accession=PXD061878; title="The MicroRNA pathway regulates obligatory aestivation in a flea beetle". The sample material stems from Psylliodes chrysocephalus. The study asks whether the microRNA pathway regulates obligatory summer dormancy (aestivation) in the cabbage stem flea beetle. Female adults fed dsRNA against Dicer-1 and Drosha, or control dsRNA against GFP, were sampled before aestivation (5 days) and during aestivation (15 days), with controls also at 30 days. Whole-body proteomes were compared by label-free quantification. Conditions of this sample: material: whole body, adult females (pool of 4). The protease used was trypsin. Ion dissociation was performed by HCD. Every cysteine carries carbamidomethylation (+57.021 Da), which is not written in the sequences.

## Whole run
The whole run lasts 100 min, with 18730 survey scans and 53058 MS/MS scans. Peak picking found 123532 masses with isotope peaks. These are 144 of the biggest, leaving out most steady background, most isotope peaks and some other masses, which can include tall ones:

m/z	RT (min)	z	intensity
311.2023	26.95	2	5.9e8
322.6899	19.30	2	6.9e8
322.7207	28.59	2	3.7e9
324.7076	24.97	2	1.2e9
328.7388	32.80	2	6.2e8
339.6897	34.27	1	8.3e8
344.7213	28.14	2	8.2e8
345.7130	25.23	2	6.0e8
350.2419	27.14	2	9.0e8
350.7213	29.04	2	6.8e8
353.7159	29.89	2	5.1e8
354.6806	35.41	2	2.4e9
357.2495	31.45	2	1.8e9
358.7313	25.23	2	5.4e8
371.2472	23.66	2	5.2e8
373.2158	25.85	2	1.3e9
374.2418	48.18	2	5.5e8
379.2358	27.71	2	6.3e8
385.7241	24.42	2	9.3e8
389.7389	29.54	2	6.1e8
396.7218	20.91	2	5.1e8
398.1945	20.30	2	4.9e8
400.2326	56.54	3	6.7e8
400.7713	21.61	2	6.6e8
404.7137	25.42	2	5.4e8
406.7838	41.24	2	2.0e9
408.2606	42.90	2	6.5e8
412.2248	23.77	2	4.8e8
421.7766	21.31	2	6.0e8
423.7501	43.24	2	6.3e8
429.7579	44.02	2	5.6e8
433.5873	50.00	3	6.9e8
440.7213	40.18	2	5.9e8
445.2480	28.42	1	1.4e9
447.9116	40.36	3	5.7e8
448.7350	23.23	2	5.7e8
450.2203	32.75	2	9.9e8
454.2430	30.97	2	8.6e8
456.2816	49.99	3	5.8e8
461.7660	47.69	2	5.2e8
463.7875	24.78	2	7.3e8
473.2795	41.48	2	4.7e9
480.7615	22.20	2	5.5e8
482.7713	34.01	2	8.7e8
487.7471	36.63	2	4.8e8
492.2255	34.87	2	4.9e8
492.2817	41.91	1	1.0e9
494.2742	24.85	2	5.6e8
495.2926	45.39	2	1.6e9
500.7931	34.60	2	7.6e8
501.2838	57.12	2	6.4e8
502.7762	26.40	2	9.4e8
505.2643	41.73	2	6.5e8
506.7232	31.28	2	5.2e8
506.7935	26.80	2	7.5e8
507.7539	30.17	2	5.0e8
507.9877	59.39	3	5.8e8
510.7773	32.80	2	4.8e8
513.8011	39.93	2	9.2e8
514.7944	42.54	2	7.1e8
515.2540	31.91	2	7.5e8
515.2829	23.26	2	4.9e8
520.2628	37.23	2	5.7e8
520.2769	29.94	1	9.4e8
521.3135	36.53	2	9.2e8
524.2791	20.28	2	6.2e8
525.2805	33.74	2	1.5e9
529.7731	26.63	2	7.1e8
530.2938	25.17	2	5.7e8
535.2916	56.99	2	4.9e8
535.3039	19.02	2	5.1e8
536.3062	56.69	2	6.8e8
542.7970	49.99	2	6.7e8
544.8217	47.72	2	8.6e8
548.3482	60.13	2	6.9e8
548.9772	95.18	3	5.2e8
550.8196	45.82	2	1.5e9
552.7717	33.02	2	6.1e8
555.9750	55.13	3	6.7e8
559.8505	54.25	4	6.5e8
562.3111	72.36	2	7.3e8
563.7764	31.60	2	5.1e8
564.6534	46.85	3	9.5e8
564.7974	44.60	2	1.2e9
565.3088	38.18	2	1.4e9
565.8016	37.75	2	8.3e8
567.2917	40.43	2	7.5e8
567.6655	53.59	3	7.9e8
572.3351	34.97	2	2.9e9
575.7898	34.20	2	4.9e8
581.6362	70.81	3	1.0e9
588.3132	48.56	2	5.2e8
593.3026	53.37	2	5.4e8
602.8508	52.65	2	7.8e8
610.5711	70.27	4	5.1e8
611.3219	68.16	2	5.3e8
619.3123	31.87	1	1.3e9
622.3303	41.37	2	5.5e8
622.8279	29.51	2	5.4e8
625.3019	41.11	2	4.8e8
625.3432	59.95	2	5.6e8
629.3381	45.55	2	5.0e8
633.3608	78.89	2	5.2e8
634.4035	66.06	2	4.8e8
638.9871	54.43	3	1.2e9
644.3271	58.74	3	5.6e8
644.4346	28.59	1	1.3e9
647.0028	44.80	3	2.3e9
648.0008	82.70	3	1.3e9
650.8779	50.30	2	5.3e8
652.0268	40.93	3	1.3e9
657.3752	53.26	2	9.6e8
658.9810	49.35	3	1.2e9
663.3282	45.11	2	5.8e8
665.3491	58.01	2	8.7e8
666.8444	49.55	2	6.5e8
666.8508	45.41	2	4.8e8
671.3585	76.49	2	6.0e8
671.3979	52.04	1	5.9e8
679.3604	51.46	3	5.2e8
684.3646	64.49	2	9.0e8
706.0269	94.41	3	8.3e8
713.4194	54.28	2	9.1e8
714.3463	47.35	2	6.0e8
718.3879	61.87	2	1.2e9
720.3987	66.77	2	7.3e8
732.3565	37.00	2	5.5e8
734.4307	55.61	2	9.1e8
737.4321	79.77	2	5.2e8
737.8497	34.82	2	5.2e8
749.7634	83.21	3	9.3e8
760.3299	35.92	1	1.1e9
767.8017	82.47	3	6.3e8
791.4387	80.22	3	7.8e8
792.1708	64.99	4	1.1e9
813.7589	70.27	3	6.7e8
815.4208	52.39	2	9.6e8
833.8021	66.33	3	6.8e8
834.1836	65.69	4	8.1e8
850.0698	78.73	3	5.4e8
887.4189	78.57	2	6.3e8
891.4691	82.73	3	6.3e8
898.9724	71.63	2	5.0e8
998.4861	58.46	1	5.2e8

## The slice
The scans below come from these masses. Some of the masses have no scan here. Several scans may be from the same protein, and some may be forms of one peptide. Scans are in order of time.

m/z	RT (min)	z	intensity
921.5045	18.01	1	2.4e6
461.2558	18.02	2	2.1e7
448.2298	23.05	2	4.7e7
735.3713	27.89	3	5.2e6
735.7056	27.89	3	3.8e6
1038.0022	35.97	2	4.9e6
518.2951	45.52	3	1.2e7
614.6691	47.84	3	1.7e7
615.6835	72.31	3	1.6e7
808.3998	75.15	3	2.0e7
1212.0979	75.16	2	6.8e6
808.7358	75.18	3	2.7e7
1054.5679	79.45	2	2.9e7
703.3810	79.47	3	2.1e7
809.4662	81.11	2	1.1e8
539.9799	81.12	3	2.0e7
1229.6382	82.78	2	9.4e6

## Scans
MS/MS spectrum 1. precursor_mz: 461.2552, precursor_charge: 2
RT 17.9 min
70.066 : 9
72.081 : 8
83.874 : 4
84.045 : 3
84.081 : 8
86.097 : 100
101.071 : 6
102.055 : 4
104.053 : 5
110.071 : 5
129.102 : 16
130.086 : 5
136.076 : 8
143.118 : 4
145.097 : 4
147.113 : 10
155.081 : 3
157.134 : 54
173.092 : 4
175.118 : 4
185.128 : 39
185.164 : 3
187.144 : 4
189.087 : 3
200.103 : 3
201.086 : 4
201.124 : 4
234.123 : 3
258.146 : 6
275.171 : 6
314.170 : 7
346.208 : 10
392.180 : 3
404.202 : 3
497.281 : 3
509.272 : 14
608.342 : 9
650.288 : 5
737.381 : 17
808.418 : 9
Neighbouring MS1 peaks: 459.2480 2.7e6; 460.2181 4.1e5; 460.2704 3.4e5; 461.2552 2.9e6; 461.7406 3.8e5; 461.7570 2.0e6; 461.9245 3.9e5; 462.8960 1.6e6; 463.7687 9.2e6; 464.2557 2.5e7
Peak assignments: 86.097 -> Imm-L/I; 157.134 -> a2; 185.128 -> b2; 737.381 -> y6; 129.102 -> y1-H2O; 509.272 -> y4; 147.113 -> y1; 346.208 -> y3; 808.418 -> y7; 608.342 -> y5; 136.076 -> Imm-Y; 84.081 -> Imm-K-NH3; 72.081 -> Imm-V; 314.170 -> b3; 275.171 -> y2; 101.071 -> Imm-Q; 258.146 -> y2-NH3; 130.086 -> y1-NH3; 173.092 -> internal-AE-CO; 201.086 -> internal-AE; 102.055 -> Imm-E; 200.103 -> internal-AQ; 392.180 -> internal-EVY; 84.045 -> Imm-E-H2O
Peptide: LAEVYAQK, probability 0.99

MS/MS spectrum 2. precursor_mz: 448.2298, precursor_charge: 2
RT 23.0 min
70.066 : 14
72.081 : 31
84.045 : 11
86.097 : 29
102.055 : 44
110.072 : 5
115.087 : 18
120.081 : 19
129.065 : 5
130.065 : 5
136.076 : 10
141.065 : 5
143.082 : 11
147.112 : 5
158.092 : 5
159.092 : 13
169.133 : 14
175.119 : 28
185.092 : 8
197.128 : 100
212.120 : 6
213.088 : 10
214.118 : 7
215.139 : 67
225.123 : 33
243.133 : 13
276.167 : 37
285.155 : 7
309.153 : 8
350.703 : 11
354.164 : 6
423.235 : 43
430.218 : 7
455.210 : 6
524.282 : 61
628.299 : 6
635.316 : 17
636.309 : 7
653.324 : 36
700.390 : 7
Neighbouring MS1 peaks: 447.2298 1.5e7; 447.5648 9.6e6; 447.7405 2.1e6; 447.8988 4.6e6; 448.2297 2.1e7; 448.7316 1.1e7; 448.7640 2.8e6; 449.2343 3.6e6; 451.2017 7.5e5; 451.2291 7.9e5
Peak assignments: 215.139 -> a2; 524.282 -> y4; 102.055 -> a1; 423.235 -> y3; 276.167 -> y2; 653.324 -> y5; 225.123 -> b2-H2O; 86.097 -> Imm-L/I; 175.119 -> y1; 120.081 -> Imm-F; 635.316 -> y5-H2O; 243.133 -> b2; 84.045 -> Imm-E-H2O; 354.164 -> b3-H2O; 455.210 -> b4-H2O; 158.092 -> y1-NH3
Peptide: ELETFTR, probability 0.99

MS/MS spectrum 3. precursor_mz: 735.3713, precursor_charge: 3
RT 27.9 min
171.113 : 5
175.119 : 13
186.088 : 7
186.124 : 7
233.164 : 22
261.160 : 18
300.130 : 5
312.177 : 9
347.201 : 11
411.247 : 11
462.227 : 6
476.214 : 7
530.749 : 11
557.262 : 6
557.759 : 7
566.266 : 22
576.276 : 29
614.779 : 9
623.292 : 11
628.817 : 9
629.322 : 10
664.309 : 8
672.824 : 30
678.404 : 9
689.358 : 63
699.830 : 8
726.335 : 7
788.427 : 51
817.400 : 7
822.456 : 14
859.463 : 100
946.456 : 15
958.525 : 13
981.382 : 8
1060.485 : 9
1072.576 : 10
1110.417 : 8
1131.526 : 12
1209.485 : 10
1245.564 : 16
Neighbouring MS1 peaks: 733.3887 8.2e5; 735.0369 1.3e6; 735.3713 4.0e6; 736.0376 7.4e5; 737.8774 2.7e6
Peak assignments: 859.463 -> y8; 689.358 -> y6; 788.427 -> y7; 672.824 -> b13^2; 576.276 -> y5; 566.266 -> b11^2; 1245.564 -> b12; 946.456 -> b9; 958.525 -> y9; 175.119 -> y1; 1131.526 -> b11; 347.201 -> y3; 530.749 -> b10^2; 623.292 -> b12^2; 1072.576 -> y10; 629.322 -> b6; 614.779 -> b12-NH3^2; 1060.485 -> b10; 664.309 -> b13-NH3^2; 699.830 -> b14-NH3^2; 557.759 -> b11-NH3^2; 186.088 -> internal-NA; 817.400 -> b8; 462.227 -> y4; 557.262 -> b11-H2O^2; 171.113 -> internal-VA; 300.130 -> internal-NAN
Peptide: KLNTGDSTENANVAVINDATR with an M+1 precursor, probability 0.99

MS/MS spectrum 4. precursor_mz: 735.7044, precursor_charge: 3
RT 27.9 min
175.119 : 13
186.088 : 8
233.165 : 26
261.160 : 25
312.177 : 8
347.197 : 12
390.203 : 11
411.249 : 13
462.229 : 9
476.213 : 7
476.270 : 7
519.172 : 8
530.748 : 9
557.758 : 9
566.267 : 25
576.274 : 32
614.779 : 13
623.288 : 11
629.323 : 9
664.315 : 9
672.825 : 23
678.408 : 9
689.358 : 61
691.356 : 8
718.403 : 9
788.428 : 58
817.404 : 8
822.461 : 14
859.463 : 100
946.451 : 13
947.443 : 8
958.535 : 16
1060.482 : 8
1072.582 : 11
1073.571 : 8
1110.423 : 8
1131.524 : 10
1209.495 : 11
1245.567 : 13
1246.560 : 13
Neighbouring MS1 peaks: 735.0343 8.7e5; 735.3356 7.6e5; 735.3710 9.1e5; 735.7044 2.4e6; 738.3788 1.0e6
Peak assignments: 859.463 -> y8; 689.358 -> y6; 788.428 -> y7; 576.274 -> y5; 566.267 -> b11^2; 672.825 -> b13^2; 958.535 -> y9; 1245.567 -> b12; 1246.560 -> b12 iso1; 946.451 -> b9; 175.119 -> y1; 614.779 -> b12-NH3^2; 623.288 -> b12^2; 1072.582 -> y10; 1131.524 -> b11; 629.323 -> b6; 530.748 -> b10^2; 664.315 -> b13-NH3^2; 557.758 -> b11-NH3^2; 462.229 -> y4; 186.088 -> internal-NA; 1060.482 -> b10; 817.404 -> b8
Peptide: KLNTGDSTENANVAVINDATR with an M+2 precursor, probability 0.99

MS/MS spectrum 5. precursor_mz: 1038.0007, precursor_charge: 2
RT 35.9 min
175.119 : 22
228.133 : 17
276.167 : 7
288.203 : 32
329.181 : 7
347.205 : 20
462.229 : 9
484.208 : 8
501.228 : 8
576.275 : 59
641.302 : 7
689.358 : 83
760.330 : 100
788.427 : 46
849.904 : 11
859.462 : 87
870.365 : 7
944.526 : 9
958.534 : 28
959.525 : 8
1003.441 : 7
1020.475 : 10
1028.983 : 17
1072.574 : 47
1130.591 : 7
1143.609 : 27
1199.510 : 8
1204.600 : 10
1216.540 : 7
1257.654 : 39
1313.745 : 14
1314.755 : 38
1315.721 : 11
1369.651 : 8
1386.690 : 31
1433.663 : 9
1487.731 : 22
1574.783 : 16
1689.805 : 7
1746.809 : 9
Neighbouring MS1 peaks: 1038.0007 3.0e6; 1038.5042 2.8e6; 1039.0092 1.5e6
Peak assignments: 859.462 -> y8; 689.358 -> y6; 576.275 -> y5; 1072.574 -> y10; 788.427 -> y7; 1257.654 -> y12; 1386.690 -> y13; 958.534 -> y9; 1143.609 -> y11; 1487.731 -> y14; 175.119 -> y1; 347.205 -> y3; 228.133 -> b2; 1028.983 -> prec-H2O^2; 1574.783 -> y15; 462.229 -> y4; 1746.809 -> y17; 1199.510 -> b12-NH3; 501.228 -> b5; 1369.651 -> y13-NH3; 484.208 -> b5-NH3; 1003.441 -> b10; 329.181 -> b3; 1216.540 -> b12; 276.167 -> y2; 1689.805 -> y16
Peptide: LNTGDSTENANVAVINDATR, probability 0.99

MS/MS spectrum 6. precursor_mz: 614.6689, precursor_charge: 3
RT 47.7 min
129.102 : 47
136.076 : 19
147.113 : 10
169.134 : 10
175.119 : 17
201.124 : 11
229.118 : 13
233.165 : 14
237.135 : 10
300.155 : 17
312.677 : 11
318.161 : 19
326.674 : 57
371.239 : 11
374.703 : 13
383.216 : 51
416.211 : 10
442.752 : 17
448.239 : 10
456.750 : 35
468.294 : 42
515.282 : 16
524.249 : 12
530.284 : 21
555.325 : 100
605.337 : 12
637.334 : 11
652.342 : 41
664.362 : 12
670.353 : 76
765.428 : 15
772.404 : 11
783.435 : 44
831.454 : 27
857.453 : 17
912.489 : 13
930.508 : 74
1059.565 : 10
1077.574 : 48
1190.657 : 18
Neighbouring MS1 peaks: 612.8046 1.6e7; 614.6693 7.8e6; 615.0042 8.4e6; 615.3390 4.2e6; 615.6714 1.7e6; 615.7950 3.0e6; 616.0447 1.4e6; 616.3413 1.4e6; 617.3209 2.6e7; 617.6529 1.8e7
Peak assignments: 555.325 -> y5; 670.353 -> y6; 930.508 -> y8; 326.674 -> b6^2; 383.216 -> b7^2; 1077.574 -> y9; 783.435 -> y7; 468.294 -> y4; 652.342 -> b6; 456.750 -> b8^2; 530.284 -> b9^2; 318.161 -> b6-NH3^2; 1190.657 -> y10; 857.453 -> y15^2; 175.119 -> y1; 515.282 -> b5; 765.428 -> b7; 912.489 -> b8; 374.703 -> b7-NH3^2; 229.118 -> internal-ID; 664.362 -> y11^2; 201.124 -> internal-ID-CO; 371.239 -> y3; 416.211 -> b4; 237.135 -> internal-VH; 448.239 -> b8-NH3^2; 1059.565 -> b9
Peptide: KTADVHLFFIDSPPVR, probability 0.99

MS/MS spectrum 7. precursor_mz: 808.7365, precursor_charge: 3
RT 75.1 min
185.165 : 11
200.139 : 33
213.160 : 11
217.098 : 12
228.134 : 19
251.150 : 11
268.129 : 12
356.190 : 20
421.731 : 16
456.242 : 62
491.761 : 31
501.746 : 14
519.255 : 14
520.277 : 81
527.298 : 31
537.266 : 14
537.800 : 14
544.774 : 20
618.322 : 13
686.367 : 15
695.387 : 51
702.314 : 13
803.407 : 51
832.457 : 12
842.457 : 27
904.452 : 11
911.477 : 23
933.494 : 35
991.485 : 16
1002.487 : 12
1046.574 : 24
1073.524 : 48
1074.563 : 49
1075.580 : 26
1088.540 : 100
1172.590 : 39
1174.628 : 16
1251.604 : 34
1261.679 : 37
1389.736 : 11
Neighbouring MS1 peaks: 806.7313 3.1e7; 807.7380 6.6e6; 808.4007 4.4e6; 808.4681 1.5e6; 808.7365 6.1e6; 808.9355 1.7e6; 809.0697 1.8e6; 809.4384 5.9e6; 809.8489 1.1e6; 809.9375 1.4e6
Peak assignments: 1088.540 -> y9; 520.277 -> y4; 695.387 -> b6; 803.407 -> y6; 1073.524 -> b9; 1172.590 -> b10; 1251.604 -> y10; 527.298 -> b4; 842.457 -> b7; 544.774 -> y9^2; 421.731 -> b7^2; 991.485 -> y8; 537.266 -> b9^2; 501.746 -> b8^2; 1002.487 -> b8; 251.150 -> b2; 904.452 -> y7
Peptide: HLLYPAFCAVYPSTPWPFEK with an M+1 precursor, probability 0.99

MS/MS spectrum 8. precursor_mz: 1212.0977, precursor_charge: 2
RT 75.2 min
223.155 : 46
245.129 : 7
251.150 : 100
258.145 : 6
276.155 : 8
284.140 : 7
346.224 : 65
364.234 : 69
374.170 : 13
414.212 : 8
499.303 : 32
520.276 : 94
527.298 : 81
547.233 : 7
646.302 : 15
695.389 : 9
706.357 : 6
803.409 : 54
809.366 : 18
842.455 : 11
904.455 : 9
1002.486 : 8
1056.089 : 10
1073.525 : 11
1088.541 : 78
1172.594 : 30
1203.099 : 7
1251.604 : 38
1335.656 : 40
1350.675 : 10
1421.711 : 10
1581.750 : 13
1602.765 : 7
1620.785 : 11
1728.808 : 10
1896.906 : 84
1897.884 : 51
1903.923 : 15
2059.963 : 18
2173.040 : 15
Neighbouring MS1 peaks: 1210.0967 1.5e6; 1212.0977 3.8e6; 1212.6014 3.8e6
Peak assignments: 251.150 -> b2; 520.276 -> y4; 1896.906 -> y16; 527.298 -> b4; 1088.541 -> y9; 364.234 -> b3; 346.224 -> b3-H2O; 803.409 -> y6; 223.155 -> a2; 1335.656 -> b11; 1251.604 -> y10; 499.303 -> a4; 1172.594 -> b10; 2059.963 -> y17; 646.302 -> internal-PAFCAV; 2173.040 -> y18; 1903.923 -> b16; 1581.750 -> y13; 374.170 -> internal-PFE; 1620.785 -> b14; 1073.525 -> b9; 842.455 -> b7; 1350.675 -> y11; 1421.711 -> y12; 1728.808 -> y14; 695.389 -> b6; 904.455 -> y7; 276.155 -> y2; 1002.486 -> b8; 1602.765 -> b14-H2O; 245.129 -> internal-PF; 1203.099 -> prec-H2O^2; 547.233 -> internal-PAFCA; 284.140 -> internal-PW; 706.357 -> y5; 258.145 -> y2-H2O
Peptide: HLLYPAFCAVYPSTPWPFEK, probability 0.99

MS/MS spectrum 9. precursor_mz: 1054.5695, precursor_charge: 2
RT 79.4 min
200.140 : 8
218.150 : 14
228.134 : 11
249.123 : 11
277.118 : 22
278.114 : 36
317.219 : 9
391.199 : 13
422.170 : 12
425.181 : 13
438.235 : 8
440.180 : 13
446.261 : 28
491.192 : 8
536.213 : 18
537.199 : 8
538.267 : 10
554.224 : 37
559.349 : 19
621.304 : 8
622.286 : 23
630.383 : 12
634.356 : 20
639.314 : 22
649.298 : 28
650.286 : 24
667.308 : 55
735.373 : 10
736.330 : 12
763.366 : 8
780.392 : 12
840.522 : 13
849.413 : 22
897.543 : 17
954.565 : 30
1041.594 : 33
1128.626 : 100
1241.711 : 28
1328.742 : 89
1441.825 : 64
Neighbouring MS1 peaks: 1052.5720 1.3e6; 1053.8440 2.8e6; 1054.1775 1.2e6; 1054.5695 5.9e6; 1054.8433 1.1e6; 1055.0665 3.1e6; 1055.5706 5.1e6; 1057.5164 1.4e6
Peak assignments: 1128.626 -> y12; 1328.742 -> y14; 1441.825 -> y15; 667.308 -> b5; 554.224 -> b4; 278.114 -> internal-YN; 1041.594 -> y11; 954.565 -> y10; 446.261 -> y4; 649.298 -> b5-H2O; 1241.711 -> y13; 650.286 -> b5-NH3; 277.118 -> b2; 849.413 -> b7-H2O; 639.314 -> a5; 559.349 -> y5; 536.213 -> b4-H2O; 897.543 -> y9; 218.150 -> y2; 391.199 -> internal-YNI; 440.180 -> b3; 840.522 -> y8; 425.181 -> internal-FYN; 422.170 -> b3-H2O; 780.392 -> b6; 630.383 -> y6; 228.134 -> internal-NI; 249.123 -> a2; 538.267 -> internal-FYNI; 317.219 -> y3; 537.199 -> b4-NH3; 763.366 -> b6-NH3; 200.140 -> y2-H2O
Peptide: EFYNIISISSGGPLAIEVAK, probability 0.99

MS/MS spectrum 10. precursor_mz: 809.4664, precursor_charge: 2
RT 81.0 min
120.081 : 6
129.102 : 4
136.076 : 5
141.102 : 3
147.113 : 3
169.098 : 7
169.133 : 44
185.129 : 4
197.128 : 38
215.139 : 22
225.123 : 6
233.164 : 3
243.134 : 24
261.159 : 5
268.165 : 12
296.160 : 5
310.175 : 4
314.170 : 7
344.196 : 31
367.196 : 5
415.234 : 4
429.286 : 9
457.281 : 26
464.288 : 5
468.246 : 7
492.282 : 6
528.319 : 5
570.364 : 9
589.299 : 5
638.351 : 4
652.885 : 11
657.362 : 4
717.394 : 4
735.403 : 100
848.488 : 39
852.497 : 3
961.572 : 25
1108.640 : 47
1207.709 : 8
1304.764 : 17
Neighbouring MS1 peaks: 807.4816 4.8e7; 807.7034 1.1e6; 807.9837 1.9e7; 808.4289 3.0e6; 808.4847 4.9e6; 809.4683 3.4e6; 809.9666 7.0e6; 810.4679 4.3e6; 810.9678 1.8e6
Peak assignments: 735.403 -> y7; 1108.640 -> y10; 169.133 -> internal-PV-CO; 848.488 -> y8; 197.128 -> internal-PV; 344.196 -> internal-PVF; 457.281 -> internal-PVFI; 961.572 -> y9; 243.134 -> b2; 215.139 -> a2; 1304.764 -> y12; 268.165 -> internal-APV; 652.885 -> y12^2; 570.364 -> internal-PVFII; 1207.709 -> y11; 468.246 -> y4; 314.170 -> b3; 169.098 -> internal-AP; 120.081 -> Imm-F; 225.123 -> b2-H2O; 492.282 -> b5-H2O; 261.159 -> internal-FI; 589.299 -> internal-PGLTGY; 136.076 -> Imm-Y; 367.196 -> y3; 296.160 -> b3-H2O; 717.394 -> y7-H2O; 415.234 -> internal-APVF; 129.102 -> y1-H2O; 638.351 -> y6; 185.129 -> internal-LA; 310.175 -> y2; 657.362 -> b6; 141.102 -> internal-AP-CO; 233.164 -> internal-FI-CO; 147.113 -> y1
Peptide: ELAPVFIIPGLTGYK, probability 0.99

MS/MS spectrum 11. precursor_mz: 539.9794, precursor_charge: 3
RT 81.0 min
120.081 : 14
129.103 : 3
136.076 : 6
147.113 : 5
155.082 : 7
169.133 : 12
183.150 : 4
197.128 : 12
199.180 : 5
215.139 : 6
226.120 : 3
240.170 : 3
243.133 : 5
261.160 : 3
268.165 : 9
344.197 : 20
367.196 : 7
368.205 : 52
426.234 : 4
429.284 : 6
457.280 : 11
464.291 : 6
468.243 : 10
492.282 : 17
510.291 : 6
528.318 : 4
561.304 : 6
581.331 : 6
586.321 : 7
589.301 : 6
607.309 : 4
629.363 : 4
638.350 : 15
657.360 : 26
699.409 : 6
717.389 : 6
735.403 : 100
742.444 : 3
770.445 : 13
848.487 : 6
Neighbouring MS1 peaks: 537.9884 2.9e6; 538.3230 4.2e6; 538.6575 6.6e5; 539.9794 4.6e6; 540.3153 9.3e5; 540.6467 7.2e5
The same neutral mass as scan 10, in a different charge state and at about the same time. Recurring here: scan 10's b2, b6, y1, y3, y4, y6, y7 and y8.
Peak assignments: 735.403 -> y7; 368.205 -> y7^2; 657.360 -> b6; 344.197 -> internal-PVF; 492.282 -> b5-H2O; 638.350 -> y6; 120.081 -> Imm-F; 770.445 -> b7; 197.128 -> internal-PV; 169.133 -> internal-PV-CO; 457.280 -> internal-PVFI; 468.243 -> y4; 268.165 -> internal-APV; 367.196 -> y3; 155.082 -> internal-PG; 215.139 -> a2; 581.331 -> y5; 136.076 -> Imm-Y; 717.389 -> y7-H2O; 510.291 -> b5; 589.301 -> internal-PGLTGY; 848.487 -> y8; 243.133 -> b2; 147.113 -> y1; 629.363 -> a6; 426.234 -> internal-PGLTG; 742.444 -> a7; 129.103 -> y1-H2O; 261.160 -> internal-FI
Peptide: ELAPVFIIPGLTGYK, probability 0.99

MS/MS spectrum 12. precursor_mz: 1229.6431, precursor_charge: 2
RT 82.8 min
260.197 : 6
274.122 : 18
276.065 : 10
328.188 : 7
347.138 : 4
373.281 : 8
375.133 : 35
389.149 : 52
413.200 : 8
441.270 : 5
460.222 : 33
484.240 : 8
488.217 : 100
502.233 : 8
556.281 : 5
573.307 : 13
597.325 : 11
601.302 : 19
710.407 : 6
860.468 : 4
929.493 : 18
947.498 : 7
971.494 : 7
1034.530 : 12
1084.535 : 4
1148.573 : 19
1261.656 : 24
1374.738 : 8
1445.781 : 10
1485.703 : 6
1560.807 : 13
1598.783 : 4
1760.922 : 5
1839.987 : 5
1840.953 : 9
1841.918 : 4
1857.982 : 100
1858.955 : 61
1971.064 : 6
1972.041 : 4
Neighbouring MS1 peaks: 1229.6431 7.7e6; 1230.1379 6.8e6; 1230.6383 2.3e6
Peak assignments: 488.217 -> b4; 1857.982 -> y17; 389.149 -> b3; 375.133 -> internal-CDV; 460.222 -> a4; 1261.656 -> y11; 601.302 -> b5; 1148.573 -> y10; 274.122 -> b2; 929.493 -> y17^2; 1560.807 -> y14; 573.307 -> a5; 1034.530 -> y9; 597.325 -> internal-PSLDAI; 1445.781 -> y13; 276.065 -> internal-CD; 1840.953 -> y17-NH3; 413.200 -> internal-PSLD; 484.240 -> internal-PSLDA; 1374.738 -> y12; 373.281 -> y3; 947.498 -> y8; 328.188 -> internal-DVI; 260.197 -> y2; 1971.064 -> y18; 1760.922 -> y16; 860.468 -> y7; 1084.535 -> b10
Peptide: ICDVIPSLDAILNSSCNNVILK, probability 0.99

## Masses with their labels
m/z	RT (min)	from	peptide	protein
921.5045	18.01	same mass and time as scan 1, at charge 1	LAEVYAQK	Uncharacterized protein (A0A9P0GMS7)
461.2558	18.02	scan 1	LAEVYAQK	Uncharacterized protein (A0A9P0GMS7)
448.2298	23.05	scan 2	ELETFTR	Uncharacterized protein (A0A9P0GMS7)
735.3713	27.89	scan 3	KLNTGDSTENANVAVINDATR with an M+1 precursor	Uncharacterized protein (A0A9P0GMS7)
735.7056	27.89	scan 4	KLNTGDSTENANVAVINDATR with an M+2 precursor	Uncharacterized protein (A0A9P0GMS7)
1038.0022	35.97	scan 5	LNTGDSTENANVAVINDATR	Uncharacterized protein (A0A9P0GMS7)
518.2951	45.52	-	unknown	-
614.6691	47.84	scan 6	KTADVHLFFIDSPPVR	Uncharacterized protein (A0A9P0GMS7)
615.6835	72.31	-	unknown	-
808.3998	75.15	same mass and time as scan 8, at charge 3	HLLYPAFCAVYPSTPWPFEK	Uncharacterized protein (A0A9P0GMS7)
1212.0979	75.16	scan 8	HLLYPAFCAVYPSTPWPFEK	Uncharacterized protein (A0A9P0GMS7)
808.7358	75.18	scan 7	HLLYPAFCAVYPSTPWPFEK with an M+1 precursor	Uncharacterized protein (A0A9P0GMS7)
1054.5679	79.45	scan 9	EFYNIISISSGGPLAIEVAK	Uncharacterized protein (A0A9P0GMS7)
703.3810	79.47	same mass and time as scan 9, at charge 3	EFYNIISISSGGPLAIEVAK	Uncharacterized protein (A0A9P0GMS7)
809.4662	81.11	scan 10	ELAPVFIIPGLTGYK	Uncharacterized protein (A0A9P0GMS7)
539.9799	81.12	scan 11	ELAPVFIIPGLTGYK	Uncharacterized protein (A0A9P0GMS7)
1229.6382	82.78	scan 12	ICDVIPSLDAILNSSCNNVILK	Uncharacterized protein (A0A9P0GMS7)

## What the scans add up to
- Scans 1, 2, 3, 4, 5, 6, 7, 8, 9, 10, 11 and 12: 9 peptides of Uncharacterized protein (PSYICH_LOCUS14928, A0A9P0GMS7). These scans cover residues 1816-1858, 1892-1941, 1949-1968 and 1973-1988 of its 2132 residues.